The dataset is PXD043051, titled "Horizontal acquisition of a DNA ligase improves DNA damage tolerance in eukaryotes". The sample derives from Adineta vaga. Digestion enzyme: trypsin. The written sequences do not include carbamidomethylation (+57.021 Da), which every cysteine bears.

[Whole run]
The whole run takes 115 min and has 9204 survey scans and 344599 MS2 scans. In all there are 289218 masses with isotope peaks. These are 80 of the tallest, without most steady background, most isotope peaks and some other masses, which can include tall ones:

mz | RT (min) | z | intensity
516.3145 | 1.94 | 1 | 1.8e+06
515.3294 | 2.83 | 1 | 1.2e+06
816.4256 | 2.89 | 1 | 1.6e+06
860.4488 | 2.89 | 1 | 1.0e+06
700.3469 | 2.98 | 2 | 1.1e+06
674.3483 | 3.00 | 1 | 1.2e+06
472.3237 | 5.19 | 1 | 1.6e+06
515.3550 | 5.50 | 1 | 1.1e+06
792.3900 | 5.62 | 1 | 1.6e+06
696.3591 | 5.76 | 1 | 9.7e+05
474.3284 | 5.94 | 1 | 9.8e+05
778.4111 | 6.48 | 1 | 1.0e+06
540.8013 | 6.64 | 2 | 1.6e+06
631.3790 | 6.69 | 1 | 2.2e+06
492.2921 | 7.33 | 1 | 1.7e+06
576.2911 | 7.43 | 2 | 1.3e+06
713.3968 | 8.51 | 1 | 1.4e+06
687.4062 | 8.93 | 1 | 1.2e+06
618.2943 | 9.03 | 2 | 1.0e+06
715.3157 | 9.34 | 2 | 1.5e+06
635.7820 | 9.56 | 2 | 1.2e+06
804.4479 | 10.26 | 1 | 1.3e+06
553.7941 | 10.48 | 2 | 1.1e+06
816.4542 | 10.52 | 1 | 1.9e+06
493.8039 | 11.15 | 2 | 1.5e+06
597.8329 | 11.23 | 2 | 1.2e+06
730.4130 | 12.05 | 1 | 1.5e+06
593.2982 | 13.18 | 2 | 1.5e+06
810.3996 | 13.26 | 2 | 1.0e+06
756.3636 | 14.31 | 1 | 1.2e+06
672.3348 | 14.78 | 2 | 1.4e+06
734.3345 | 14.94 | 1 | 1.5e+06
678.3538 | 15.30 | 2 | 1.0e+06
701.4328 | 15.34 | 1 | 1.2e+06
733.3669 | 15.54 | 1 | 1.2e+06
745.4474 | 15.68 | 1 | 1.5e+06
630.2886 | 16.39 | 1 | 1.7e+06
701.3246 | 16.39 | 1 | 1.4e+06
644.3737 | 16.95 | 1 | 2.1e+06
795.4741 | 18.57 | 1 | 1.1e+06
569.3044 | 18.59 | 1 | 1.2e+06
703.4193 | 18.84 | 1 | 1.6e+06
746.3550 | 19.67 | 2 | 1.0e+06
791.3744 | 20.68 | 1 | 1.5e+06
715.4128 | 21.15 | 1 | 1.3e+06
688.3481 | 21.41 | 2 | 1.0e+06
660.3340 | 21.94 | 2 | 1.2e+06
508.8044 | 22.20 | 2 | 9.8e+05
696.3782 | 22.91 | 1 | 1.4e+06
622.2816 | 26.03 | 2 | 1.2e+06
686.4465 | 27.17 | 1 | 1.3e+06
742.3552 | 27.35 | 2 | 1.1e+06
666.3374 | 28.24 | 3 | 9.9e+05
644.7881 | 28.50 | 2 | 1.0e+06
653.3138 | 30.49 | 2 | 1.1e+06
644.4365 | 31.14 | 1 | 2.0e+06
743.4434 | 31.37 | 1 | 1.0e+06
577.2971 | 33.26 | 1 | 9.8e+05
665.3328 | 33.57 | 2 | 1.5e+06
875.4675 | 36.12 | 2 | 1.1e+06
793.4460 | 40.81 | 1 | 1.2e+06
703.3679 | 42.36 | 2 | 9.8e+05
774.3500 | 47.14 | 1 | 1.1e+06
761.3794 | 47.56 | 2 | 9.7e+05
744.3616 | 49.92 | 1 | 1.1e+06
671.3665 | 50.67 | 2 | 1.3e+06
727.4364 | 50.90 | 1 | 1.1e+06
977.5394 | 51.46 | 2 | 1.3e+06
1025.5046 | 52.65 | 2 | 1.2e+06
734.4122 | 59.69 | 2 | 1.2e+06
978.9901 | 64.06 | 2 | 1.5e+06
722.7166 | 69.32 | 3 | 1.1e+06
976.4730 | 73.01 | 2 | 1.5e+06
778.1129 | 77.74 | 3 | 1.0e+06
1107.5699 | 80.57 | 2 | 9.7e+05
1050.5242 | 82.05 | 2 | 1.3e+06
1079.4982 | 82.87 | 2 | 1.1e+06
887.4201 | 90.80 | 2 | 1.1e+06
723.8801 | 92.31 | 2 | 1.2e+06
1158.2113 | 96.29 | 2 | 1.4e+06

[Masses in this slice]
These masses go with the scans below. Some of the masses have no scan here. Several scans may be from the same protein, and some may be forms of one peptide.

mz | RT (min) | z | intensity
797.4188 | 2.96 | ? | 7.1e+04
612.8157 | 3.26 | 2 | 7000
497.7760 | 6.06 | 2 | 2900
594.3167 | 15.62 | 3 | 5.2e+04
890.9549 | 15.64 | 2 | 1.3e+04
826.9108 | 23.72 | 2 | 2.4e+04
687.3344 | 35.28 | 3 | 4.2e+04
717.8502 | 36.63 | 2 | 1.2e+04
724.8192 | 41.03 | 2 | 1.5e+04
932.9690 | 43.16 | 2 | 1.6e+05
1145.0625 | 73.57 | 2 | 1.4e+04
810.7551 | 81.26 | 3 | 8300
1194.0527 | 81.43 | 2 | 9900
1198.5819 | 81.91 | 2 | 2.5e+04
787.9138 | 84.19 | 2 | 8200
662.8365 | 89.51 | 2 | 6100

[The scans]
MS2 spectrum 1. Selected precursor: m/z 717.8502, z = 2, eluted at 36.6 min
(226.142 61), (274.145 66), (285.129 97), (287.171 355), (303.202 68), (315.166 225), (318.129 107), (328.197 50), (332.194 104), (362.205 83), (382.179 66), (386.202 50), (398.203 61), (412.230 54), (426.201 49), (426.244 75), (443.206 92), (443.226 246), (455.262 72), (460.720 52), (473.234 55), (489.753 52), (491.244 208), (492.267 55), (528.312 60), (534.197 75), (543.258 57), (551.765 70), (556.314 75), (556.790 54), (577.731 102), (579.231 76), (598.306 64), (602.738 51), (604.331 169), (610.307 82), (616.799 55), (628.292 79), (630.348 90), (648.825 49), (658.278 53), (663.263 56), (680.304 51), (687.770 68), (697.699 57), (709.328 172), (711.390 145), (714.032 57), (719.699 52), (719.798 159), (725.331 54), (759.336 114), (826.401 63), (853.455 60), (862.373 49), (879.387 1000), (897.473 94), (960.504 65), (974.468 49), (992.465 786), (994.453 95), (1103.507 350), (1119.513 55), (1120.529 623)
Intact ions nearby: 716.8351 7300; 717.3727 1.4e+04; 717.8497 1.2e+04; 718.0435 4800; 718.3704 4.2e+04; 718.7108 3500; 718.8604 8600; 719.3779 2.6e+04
What each peak is: 362.205 y3+ +SQK, 491.244 y4+ +E, 604.331 y5+ +L, 879.387 y7+ +CD, 992.465 y8+ +I, 1120.529 y9+ +Q, 610.307 y10++ +V, 315.166 b4+, 443.226 b5+ +Q, 556.314 b6+ +I, 473.234 y4-H2O+, 862.373 y7-NH3+, 974.468 y8-H2O+, 1103.507 y9-NH3+, 551.765 y9-H2O++, 426.201 b5-NH3+, 287.171 a4+, 528.312 a6+, 709.328 prec-NH3++
Hits:
1. SGAVQICDLESQK (99%)

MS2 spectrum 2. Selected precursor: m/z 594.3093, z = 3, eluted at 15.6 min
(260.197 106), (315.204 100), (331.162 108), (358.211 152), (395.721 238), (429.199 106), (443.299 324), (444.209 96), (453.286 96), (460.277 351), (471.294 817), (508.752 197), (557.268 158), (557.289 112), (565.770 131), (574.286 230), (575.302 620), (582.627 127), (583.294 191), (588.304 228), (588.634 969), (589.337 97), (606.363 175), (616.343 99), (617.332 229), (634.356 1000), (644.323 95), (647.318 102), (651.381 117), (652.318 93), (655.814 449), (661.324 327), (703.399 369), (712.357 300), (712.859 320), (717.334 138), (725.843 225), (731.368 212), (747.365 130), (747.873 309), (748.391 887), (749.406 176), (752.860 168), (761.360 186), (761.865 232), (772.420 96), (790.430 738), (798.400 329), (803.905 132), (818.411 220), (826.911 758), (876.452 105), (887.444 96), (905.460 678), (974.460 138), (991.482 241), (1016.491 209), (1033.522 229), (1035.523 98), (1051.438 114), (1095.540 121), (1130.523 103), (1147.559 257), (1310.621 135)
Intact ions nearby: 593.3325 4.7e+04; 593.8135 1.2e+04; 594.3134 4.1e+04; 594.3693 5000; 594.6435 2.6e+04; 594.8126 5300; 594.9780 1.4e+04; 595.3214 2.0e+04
What each peak is: 260.197 y2+ +LK, 460.277 y4+ +EA, 575.302 y5+ +D, 703.399 y6+ +K, 790.430 y7+ +S, 395.721 y7++, 905.460 y8+ +D, 1033.522 y9+ +Q, 1147.559 y10+ +N, 574.286 y10++, 1310.621 y11+ +Y, 655.814 y11++, 712.357 y12++ +L, 747.873 y13++ +A, 798.400 y14++ +T, 826.911 y15++ +G, 358.211 b4+, 471.294 b5+ +L, 634.356 b6+ +Y, 748.391 b7+ +N, 876.452 b8+ +Q, 991.482 b9+ +D, 661.324 b12++ +SKD, 725.843 b13++ +E, 761.360 b14++ +A, 557.289 y5-H2O+, 772.420 y7-H2O+, 887.444 y8-H2O+, 1016.491 y9-NH3+, 508.752 y9-NH3++, 1130.523 y10-NH3+, 565.770 y10-NH3++, 453.286 b5-H2O+, 616.343 b6-H2O+, 617.332 b6-NH3+, 731.368 b7-NH3+, 974.460 b9-NH3+, 652.318 b12-H2O++, 717.334 b13-NH3++, 443.299 a5+, 606.363 a6+, 588.304 prec-H2O+++, 588.634 prec-NH3+++, 331.162 DSK internal, 429.199 DEAL internal, 444.209 KDEA internal, 712.859 y12++ isotope, 761.865 b14++ isotope
Hits:
1. KGTALYNQDSKDEALK (99%)

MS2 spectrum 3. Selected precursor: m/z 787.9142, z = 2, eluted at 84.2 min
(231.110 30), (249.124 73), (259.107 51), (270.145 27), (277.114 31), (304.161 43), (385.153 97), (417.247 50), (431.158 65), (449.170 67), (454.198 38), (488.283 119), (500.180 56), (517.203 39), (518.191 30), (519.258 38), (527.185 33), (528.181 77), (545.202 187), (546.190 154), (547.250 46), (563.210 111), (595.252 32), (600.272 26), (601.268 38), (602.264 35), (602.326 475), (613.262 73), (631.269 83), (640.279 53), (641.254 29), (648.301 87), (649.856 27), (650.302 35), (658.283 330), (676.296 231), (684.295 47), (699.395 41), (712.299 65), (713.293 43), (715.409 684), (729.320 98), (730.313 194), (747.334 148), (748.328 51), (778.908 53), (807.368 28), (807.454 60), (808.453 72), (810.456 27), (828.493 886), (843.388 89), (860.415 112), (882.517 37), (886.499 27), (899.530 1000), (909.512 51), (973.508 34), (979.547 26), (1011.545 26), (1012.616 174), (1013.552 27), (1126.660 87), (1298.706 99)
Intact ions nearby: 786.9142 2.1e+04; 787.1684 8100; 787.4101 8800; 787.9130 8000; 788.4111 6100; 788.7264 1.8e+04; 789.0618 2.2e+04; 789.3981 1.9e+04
What each peak is: 304.161 y2+ +ER, 417.247 y3+ +L, 488.283 y4+ +A, 602.326 y5+ +N, 715.409 y6+ +L, 828.493 y7+ +L, 899.530 y8+ +A, 1012.616 y9+ +L, 1126.660 y10+ +N, 1298.706 y12+ +GD, 649.856 y12++, 449.170 b4+, 563.210 b5+ +N, 676.296 b6+ +L, 747.334 b7+ +A, 860.415 b8+ +L, 973.508 b9+ +L, 259.107 b2-H2O+, 431.158 b4-H2O+, 545.202 b5-H2O+, 658.283 b6-H2O+, 729.320 b7-H2O+, 843.388 b8-NH3+, 249.124 a2+, 648.301 a6+, 778.908 prec-H2O++
Hits:
1. EFGDNLALLNALER (99%)

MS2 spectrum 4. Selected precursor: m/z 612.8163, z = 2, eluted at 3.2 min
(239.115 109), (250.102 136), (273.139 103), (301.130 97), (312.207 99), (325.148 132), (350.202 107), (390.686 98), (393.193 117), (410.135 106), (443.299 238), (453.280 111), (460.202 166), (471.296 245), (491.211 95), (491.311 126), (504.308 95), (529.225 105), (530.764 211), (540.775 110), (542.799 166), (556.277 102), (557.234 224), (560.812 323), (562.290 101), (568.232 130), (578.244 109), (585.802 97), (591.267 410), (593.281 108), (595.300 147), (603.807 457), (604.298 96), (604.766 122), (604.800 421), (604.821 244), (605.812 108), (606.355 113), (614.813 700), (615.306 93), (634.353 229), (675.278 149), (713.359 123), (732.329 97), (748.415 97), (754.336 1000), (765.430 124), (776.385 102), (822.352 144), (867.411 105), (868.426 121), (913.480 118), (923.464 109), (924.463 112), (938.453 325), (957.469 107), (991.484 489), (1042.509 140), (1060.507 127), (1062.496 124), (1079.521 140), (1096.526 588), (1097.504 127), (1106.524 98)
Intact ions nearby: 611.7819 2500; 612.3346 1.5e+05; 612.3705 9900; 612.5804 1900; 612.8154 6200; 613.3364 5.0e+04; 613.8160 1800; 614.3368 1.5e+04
Relative to scan 2, this peptide measures about 556.29 Da lighter. Recurring here: that scan's b5+, b6+ and b9+. Shifted by that mass: scan 2's y10+ to 591.267 (y5+ here), y11+ to 754.336 (y6+ here).
What each peak is: 591.267 y5+, 754.336 y6+ +Y, 867.411 y7+ +L, 938.453 y8+ +A, 1096.526 y10+ +GT, 471.296 b5+, 634.353 b6+ +Y, 991.484 b9+ +NQD, 460.202 y4-NH3+, 453.280 b5-H2O+, 1060.507 b10-H2O+, 530.764 b10-H2O++, 443.299 a5+, 606.355 a6+, 603.807 prec-H2O++, 604.298 prec-NH3++
Hits:
1. KGTALYNQDSK (99%)

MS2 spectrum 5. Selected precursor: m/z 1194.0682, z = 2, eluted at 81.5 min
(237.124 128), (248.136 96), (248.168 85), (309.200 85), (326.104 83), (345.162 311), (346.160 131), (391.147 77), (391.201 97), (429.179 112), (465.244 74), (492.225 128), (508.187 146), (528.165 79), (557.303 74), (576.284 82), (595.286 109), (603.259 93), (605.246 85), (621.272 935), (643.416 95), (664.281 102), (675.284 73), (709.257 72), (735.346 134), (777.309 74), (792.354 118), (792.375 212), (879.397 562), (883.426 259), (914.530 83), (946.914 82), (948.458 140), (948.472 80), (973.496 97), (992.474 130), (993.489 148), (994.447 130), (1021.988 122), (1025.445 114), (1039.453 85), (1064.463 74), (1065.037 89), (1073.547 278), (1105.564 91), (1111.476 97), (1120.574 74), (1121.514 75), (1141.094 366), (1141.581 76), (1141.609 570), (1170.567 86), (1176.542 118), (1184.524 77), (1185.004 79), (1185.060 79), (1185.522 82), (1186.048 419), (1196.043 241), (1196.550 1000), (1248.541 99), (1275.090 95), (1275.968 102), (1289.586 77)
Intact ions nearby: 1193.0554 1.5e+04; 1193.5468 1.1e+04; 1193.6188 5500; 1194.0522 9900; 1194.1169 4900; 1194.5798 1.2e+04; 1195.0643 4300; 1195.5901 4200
What each peak is: 735.346 y6+, 792.375 y7+ +G, 879.397 y8+ +S, 992.474 y9+ +L, 1105.564 y10+ +L, 883.426 y16++, 345.162 b3+ +CLA, 492.225 b4+ +F, 621.272 b5+ +E, 603.259 b5-H2O+, 1185.060 prec-NH3++
Hits:
1. CLAFEPTNANYLLSGSNDMLR as its M+1 isotope (90%)

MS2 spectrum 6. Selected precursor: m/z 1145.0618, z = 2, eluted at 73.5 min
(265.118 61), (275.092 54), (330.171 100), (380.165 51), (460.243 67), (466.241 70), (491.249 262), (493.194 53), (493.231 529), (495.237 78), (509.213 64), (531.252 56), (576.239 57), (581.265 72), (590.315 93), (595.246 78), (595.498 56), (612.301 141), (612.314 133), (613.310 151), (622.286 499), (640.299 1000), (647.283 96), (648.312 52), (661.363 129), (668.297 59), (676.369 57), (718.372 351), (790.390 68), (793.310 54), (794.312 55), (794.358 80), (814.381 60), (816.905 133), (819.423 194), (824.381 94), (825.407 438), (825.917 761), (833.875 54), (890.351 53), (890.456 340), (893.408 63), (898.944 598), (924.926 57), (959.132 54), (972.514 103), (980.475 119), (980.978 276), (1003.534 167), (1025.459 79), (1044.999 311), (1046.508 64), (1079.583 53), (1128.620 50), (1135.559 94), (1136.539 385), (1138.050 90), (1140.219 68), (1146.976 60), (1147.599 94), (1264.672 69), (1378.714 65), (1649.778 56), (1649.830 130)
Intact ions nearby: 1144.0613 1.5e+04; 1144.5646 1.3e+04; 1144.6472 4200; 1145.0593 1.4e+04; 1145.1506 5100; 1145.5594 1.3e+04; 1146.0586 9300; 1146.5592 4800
What each peak is: 491.249 y5+, 590.315 y6+ +V, 661.363 y7+ +A, 718.372 y8+ +G, 819.423 y9+ +T, 890.456 y10+ +A, 1003.534 y11+ +L, 1264.672 y13+ +NF, 1378.714 y14+ +N, 1649.830 y17+ +PSS, 825.407 y17++, 898.944 y18++ +F, 980.475 y19++ +Y, 1044.999 y20++ +E, 330.171 b3+ +SIE, 493.231 b4+ +Y, 640.299 b5+ +F, 824.381 b7+ +PS, 1025.459 b9+ +SN, 816.905 y17-NH3++, 622.286 b5-H2O+, 893.408 b8-H2O+, 612.301 a5+, 1136.539 prec-NH3++, 647.283 PSSNNF internal, 980.978 y19++ isotope
Hits:
1. SIEYFPSSNNFLATGAVDGTAK (99%)

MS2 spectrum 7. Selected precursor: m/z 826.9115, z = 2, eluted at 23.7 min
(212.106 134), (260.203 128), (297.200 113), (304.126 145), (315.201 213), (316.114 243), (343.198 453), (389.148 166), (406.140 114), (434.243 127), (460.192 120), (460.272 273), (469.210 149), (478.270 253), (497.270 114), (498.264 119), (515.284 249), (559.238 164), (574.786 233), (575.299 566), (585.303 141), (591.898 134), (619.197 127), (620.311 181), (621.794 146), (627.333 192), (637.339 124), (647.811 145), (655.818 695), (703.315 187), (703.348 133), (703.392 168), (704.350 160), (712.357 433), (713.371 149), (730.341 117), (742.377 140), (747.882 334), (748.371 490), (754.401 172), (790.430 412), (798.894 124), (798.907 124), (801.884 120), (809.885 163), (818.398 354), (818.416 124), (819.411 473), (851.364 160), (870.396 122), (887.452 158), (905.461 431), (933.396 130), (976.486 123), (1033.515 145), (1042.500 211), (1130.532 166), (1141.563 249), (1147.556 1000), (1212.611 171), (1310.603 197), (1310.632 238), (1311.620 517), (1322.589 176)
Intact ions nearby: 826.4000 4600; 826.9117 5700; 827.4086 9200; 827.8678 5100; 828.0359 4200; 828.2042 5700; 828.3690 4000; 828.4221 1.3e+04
Compared with scan 2, this peptide measures about 128.10 Da lighter. Recurring here: scan 2's y7+, y8+, y9+, y10+, y11+, y11++, y12++ and y13++. Moved by the same mass: that scan's b5+ to 343.198 (b4+ here), b8+ to 748.371 (b7+ here).
What each peak is: 460.272 y4+, 575.299 y5+ +D, 703.392 y6+ +K, 790.430 y7+ +S, 905.461 y8+ +D, 1033.515 y9+ +Q, 1147.556 y10+ +N, 1310.632 y11+ +Y, 655.818 y11++, 712.357 y12++ +L, 747.882 y13++ +A, 343.198 b4+, 620.311 b6+ +YN, 748.371 b7+ +Q, 1322.589 b12+, 887.452 y8-H2O+, 1130.532 y10-NH3+, 703.348 y12-H2O++, 212.106 b3-H2O+, 730.341 b7-H2O+, 933.396 b9-NH3+, 315.201 a4+, 818.398 prec-NH3++, 316.114 DEA internal
Hits:
1. GTALYNQDSKDEALK (99%)

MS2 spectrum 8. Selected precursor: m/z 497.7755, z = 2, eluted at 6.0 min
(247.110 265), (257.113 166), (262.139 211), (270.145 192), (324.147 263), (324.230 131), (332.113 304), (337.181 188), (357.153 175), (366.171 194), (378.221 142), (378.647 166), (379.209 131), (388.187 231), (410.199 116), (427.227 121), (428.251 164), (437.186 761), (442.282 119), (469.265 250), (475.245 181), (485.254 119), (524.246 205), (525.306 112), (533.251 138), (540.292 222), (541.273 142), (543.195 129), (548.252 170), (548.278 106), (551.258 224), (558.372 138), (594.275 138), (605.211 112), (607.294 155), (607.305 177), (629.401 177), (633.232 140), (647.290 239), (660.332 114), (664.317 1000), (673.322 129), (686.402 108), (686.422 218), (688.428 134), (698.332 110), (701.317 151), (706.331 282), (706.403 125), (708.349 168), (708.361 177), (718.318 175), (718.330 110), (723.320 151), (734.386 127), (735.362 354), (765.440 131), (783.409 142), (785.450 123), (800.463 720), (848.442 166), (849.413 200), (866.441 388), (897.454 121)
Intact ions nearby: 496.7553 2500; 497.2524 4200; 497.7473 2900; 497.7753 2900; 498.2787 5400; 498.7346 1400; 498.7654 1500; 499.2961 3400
What each peak is: 558.372 y5+, 629.401 y6+ +A, 686.422 y7+ +G, 800.463 y8+ +N, 469.265 y9++ +H, 437.186 b5+, 664.317 b7+ +IN, 735.362 b8+ +A, 848.442 b9+ +L, 428.251 y4-NH3+, 533.251 b6-NH3+, 647.290 b7-NH3+, 324.147 b7-NH3++, 718.330 b8-NH3+
Hits:
1. GHNGAINALK (99%)

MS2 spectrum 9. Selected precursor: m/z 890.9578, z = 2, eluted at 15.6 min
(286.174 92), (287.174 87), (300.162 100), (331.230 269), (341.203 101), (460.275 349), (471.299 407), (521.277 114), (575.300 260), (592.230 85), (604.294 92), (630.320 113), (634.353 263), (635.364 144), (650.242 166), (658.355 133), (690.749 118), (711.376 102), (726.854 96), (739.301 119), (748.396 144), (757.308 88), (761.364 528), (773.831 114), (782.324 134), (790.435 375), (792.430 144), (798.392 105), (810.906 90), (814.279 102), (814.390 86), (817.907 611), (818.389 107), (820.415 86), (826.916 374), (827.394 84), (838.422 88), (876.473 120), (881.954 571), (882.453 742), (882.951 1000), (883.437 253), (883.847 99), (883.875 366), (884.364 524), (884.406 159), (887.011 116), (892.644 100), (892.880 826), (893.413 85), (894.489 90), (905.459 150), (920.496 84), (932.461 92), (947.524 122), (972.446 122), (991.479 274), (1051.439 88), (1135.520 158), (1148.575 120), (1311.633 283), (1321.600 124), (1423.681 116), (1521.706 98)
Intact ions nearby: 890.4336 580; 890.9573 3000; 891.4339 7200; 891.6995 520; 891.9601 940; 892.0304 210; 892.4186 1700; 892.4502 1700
The same neutral mass as scan 2, at another charge and at about the same time. Recurring here: that scan's b9+, b14++, y4+, y5+, y7+, y8+, y14++ and y15++.
What each peak is: 331.230 y3+ +ALK, 460.275 y4+ +E, 575.300 y5+ +D, 790.435 y7+ +SK, 905.459 y8+ +D, 1423.681 y12+, 798.392 y14++ +TA, 826.916 y15++ +G, 287.174 b3+ +KGT, 471.299 b5+ +AL, 634.353 b6+ +Y, 748.396 b7+ +N, 876.473 b8+ +Q, 991.479 b9+ +D, 1521.706 b14+, 761.364 b14++, 817.907 b15++ +L, 818.389 y15-NH3++, 881.954 prec-H2O++, 882.453 prec-NH3++, 286.174 TAL internal, 882.951 prec-NH3++ isotope
Hits:
1. KGTALYNQDSKDEALK (99%)

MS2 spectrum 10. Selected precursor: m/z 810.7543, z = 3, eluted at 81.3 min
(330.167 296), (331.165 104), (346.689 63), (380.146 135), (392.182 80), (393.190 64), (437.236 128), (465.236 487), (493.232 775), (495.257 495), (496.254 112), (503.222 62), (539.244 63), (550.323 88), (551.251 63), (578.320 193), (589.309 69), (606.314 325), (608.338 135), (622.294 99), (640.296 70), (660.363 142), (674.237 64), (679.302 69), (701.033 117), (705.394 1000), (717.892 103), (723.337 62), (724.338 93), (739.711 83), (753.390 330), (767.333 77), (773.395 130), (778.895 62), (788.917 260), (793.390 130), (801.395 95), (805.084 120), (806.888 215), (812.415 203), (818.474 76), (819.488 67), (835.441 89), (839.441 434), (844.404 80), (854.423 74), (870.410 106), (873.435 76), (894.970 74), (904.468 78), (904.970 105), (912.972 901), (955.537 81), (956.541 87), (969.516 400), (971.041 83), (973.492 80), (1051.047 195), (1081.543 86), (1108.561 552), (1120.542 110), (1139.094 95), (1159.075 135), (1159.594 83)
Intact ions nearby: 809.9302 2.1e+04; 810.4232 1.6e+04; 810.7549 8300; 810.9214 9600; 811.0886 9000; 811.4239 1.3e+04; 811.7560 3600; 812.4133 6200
What each peak is: 495.257 y4+, 608.338 y5+ +L, 705.394 y6+ +P, 818.474 y7+ +I, 955.537 y8+ +H, 660.363 y11++ +HNI, 969.516 y17++, 1051.047 y18++ +Y, 701.033 y18+++, 1108.561 y19++ +D, 1159.075 y20++ +T, 330.167 b3+ +ITD, 493.232 b4+ +Y, 806.888 b14++, 1081.543 b19++, 854.423 b15-H2O++, 465.236 a4+, 805.084 prec-NH3+++, 380.146 TDY internal, 437.236 PLPE internal, 550.323 PLPEI internal, 956.541 y8+ isotope
Hits:
1. ITDYVFTAAEHNIHIPLPEIH (98%)

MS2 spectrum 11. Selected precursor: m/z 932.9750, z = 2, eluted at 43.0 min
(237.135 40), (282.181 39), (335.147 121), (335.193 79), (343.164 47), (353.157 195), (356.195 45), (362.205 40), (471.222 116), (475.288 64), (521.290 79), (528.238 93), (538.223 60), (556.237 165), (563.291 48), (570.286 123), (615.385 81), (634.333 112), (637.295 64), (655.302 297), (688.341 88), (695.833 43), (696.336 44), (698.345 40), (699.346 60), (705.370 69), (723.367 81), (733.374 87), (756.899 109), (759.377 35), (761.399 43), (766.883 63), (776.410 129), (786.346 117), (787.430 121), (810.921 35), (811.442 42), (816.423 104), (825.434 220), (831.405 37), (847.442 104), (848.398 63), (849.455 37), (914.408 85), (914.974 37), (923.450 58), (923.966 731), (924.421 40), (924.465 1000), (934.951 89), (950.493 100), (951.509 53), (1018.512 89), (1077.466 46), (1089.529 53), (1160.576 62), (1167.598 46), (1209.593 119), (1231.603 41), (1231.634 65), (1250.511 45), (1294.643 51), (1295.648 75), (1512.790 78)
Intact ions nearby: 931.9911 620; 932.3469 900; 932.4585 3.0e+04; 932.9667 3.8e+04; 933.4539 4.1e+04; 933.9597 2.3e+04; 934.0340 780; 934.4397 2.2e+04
What each peak is: none
Hits: unidentified

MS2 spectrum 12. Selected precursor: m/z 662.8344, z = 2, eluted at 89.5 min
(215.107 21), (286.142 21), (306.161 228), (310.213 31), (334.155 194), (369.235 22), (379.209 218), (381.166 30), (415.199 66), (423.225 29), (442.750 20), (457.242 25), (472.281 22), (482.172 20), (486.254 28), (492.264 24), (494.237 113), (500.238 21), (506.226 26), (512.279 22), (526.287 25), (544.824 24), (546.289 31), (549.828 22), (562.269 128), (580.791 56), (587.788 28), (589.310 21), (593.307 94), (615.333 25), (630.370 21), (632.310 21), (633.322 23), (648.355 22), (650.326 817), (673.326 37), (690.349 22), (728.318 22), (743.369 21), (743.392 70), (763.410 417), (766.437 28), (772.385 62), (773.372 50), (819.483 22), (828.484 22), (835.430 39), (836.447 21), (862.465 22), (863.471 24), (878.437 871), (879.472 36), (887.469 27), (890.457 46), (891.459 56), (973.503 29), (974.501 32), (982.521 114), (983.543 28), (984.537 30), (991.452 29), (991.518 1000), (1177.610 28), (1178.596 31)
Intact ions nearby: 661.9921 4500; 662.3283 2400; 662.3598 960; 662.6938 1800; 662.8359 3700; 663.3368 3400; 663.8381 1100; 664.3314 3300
What each peak is: 379.209 y3+ +GFR, 494.237 y4+ +D, 593.307 y5+ +V, 650.326 y6+ +G, 763.410 y7+ +L, 878.437 y8+ +D, 991.518 y9+ +L, 1177.610 y10+ +W, 589.310 y10++, 334.155 b2+ +FW, 562.269 b4+ +LD, 632.310 y6-H2O+, 973.503 y9-H2O+, 974.501 y9-NH3+, 580.791 y10-NH3++, 306.161 a2+, 286.142 DLG internal, 415.199 WLD internal
Hits:
1. FWLDLGVDGFR (99%)

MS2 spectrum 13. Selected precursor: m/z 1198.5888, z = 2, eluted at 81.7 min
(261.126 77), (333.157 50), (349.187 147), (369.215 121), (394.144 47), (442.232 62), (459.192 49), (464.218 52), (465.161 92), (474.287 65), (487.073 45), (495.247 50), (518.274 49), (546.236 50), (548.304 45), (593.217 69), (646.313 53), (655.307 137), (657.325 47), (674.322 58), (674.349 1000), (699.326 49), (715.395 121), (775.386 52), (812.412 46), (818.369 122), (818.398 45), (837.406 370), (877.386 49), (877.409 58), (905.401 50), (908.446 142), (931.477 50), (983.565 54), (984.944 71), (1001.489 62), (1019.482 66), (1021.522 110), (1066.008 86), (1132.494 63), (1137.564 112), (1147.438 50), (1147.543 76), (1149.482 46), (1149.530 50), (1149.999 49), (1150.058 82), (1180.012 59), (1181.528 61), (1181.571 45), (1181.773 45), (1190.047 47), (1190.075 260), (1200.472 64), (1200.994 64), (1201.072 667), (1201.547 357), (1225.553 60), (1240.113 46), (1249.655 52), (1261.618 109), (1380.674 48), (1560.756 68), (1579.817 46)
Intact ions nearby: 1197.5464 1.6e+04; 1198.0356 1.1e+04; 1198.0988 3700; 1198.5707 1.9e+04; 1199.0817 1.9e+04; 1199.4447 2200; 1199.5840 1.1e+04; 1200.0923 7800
What each peak is: 349.187 y3+ +SSR, 464.218 y4+ +D, 674.349 y6+ +PI, 837.406 y7+ +Y, 908.446 y8+ +A, 1021.522 y9+ +L, 1249.655 y11+ +ID, 369.215 b4+, 655.307 b7+ +GND, 818.369 b8+ +Y, 905.401 b9+ +S, 1147.543 b11+ +LE, 657.325 y6-NH3+, 877.409 a9+, 1190.075 prec-NH3++, 261.126 YP internal
Hits:
1. VPATGNDYSLEIDLAYPIDSSR (99%)

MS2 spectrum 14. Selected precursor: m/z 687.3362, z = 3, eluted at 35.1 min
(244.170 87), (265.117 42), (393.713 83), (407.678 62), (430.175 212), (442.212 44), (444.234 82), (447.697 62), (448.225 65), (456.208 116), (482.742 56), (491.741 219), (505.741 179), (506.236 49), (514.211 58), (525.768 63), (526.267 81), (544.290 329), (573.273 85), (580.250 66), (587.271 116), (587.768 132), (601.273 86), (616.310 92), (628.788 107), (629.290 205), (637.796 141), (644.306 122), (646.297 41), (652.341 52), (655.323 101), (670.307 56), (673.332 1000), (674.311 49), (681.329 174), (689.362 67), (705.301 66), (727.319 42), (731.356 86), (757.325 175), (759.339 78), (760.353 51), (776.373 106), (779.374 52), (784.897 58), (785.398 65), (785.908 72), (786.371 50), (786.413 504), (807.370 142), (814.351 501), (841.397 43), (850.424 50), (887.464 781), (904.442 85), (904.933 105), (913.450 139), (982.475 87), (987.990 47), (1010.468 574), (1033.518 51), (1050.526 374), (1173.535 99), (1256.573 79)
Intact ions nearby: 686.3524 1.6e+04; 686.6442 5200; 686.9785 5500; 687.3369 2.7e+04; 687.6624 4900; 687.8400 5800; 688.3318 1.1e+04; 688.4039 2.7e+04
What each peak is: 244.170 y2+ +PK, 544.290 y4+ +YH, 673.332 y5+ +E, 786.413 y6+ +I, 393.713 y6++, 887.464 y7+ +T, 444.234 y7++, 1050.526 y8+ +Y, 525.768 y8++, 652.341 y11++ +GPV, 784.897 y13++ +HQ, 913.450 y15++ +QE, 757.325 b6+, 814.351 b7+ +G, 407.678 b7++, 456.208 b8++ +P, 1010.468 b9+ +V, 505.741 b9++, 1173.535 b10+ +Y, 587.271 b10++, 637.796 b11++ +T, 655.323 y5-H2O+, 776.373 y13-NH3++, 904.442 y15-H2O++, 904.933 y15-NH3++, 447.697 b8-NH3++, 1256.573 b11-H2O+, 628.788 b11-H2O++, 629.290 b11-NH3++, 982.475 a9+, 681.329 prec-H2O+++, 265.117 YT internal, 430.175 EYH internal, 526.267 y8++ isotope, 587.768 b10++ isotope, 785.398 y13++ isotope
Hits:
1. SFQEHQGPVYTIEYHPK (99%)

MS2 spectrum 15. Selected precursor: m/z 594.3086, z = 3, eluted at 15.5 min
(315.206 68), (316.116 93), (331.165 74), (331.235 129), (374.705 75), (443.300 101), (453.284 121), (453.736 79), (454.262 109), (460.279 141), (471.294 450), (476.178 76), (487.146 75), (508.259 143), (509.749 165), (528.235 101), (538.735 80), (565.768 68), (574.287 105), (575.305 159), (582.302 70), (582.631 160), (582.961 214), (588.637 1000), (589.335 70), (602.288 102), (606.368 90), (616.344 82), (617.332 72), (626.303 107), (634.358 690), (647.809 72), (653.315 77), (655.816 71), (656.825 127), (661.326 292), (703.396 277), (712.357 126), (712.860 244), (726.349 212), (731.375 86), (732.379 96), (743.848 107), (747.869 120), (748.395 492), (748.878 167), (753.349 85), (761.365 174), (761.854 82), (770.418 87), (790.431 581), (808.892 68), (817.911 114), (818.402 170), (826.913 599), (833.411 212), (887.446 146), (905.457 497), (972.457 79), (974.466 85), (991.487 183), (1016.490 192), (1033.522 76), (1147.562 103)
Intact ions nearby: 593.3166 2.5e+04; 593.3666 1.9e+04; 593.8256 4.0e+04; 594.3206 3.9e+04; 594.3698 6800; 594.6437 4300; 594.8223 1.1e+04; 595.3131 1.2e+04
The same precursor as scan 2 and at about the same time. Shared peaks include that scan's y8+, y9+, y10+, y10++, y11++, y12++, y13++ and y15++.
What each peak is: 331.235 y3+ +ALK, 460.279 y4+ +E, 575.305 y5+ +D, 703.396 y6+ +K, 790.431 y7+ +S, 905.457 y8+ +D, 1033.522 y9+ +Q, 1147.562 y10+ +N, 574.287 y10++, 655.816 y11++ +Y, 712.357 y12++ +L, 747.869 y13++ +A, 826.913 y15++ +GT, 471.294 b5+, 634.358 b6+ +Y, 748.395 b7+ +N, 374.705 b7++, 991.487 b9+ +QD, 661.326 b12++ +SKD, 761.365 b14++ +EA, 817.911 b15++ +L, 887.446 y8-H2O+, 1016.490 y9-NH3+, 508.259 y9-H2O++, 565.768 y10-NH3++, 818.402 y15-NH3++, 453.284 b5-H2O+, 454.262 b5-NH3+, 616.344 b6-H2O+, 617.332 b6-NH3+, 731.375 b7-NH3+, 974.466 b9-NH3+, 443.300 a5+, 588.637 prec-NH3+++, 316.116 DEA internal, 331.165 DSK internal
Hits:
1. KGTALYNQDSKDEALK (99%)

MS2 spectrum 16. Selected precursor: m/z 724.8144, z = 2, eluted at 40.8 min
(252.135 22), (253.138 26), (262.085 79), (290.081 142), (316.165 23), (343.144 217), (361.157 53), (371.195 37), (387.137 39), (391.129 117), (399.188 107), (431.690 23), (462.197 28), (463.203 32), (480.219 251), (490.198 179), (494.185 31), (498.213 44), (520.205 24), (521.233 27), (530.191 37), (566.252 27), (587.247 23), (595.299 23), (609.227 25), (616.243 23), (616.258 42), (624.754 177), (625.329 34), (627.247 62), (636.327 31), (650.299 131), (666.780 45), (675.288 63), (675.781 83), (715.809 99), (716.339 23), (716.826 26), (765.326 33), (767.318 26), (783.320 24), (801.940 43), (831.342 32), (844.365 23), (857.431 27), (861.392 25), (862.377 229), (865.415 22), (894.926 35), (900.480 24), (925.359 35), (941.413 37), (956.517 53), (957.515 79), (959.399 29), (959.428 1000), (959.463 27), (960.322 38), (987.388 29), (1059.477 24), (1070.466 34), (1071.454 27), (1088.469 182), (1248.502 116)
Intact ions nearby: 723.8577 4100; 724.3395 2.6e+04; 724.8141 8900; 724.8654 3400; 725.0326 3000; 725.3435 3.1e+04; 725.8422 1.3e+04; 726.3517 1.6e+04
What each peak is: 650.299 y5+, 765.326 y6+ +D, 862.377 y7+ +P, 431.690 y7++, 959.428 y8+ +P, 480.219 y8++, 1088.469 y9+ +E, 1248.502 y10+ +C, 624.754 y10++, 675.288 y11++ +T, 361.157 b3+ +VTC, 490.198 b4+ +E, 587.247 b5+ +P, 987.388 b9+, 316.165 y2-NH3+, 844.365 y7-H2O+, 941.413 y8-H2O+, 1070.466 y9-H2O+, 1071.454 y9-NH3+, 616.243 y10-NH3++, 343.144 b3-H2O+, 959.399 a9+, 715.809 prec-H2O++, 262.085 TC internal, 290.081 CE internal, 391.129 TCE internal, 530.191 PDGME internal, 627.247 PPDGME internal
Hits:
1. VTCEPPDGMEWK (80%)
2. ISCEPPDGMEWK (10%)

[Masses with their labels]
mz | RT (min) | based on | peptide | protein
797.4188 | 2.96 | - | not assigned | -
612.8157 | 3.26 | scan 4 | KGTALYNQDSK | Uncharacterized protein (A0A816E1J1)
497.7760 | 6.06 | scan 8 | GHNGAINALK | Katanin p80 subunit C-terminal domain-containing protein (A0A815QUZ2)
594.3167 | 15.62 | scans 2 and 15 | KGTALYNQDSKDEALK | Uncharacterized protein (A0A816E1J1)
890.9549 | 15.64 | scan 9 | KGTALYNQDSKDEALK | Uncharacterized protein (A0A816E1J1)
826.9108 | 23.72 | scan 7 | GTALYNQDSKDEALK | Uncharacterized protein (A0A816E1J1)
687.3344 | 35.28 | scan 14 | SFQEHQGPVYTIEYHPK | Katanin p80 subunit C-terminal domain-containing protein (A0A815QUZ2)
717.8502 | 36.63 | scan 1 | SGAVQICDLESQK | a variant or close relative of Katanin p80 subunit C-terminal domain-containing protein (A0A815QUZ2)
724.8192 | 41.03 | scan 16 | VTCEPPDGMEWK (uncertain) | -
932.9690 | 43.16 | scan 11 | not assigned | -
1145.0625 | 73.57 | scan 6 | SIEYFPSSNNFLATGAVDGTAK | Katanin p80 subunit C-terminal domain-containing protein (A0A815QUZ2)
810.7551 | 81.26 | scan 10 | ITDYVFTAAEHNIHIPLPEIH | Glycosyl hydrolase family 13 catalytic domain-containing protein (A0A814EPB1)
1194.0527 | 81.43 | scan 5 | CLAFEPTNANYLLSGSNDMLR as its M+1 isotope | Katanin p80 subunit C-terminal domain-containing protein (A0A815QUZ2)
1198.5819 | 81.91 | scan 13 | VPATGNDYSLEIDLAYPIDSSR | Uncharacterized protein (A0A816E1J1)
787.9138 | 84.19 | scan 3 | EFGDNLALLNALER | Katanin p80 subunit C-terminal domain-containing protein (A0A815QUZ2)
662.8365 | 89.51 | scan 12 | FWLDLGVDGFR | Glycosyl hydrolase family 13 catalytic domain-containing protein (A0A814EPB1)

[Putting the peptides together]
- Scans 1, 3, 5, 6, 8 and 14: 6 peptides of Katanin p80 subunit C-terminal domain-containing protein (XAT740_LOCUS37840, A0A815QUZ2, Adineta ricciae) or of its close relatives.
- Scans 2, 4, 7, 9, 13 and 15: 4 peptides of Uncharacterized protein (XAT740_LOCUS53663, A0A816E1J1, Adineta ricciae). These scans cover residues 81-96 and 208-229 of its 369 residues.
- Scans 10 and 12: 2 peptides of Glycosyl hydrolase family 13 catalytic domain-containing protein (EDS130_LOCUS13414, A0A814EPB1, Adineta ricciae). These scans cover residues 330-340 and 877-897 of its 897 residues.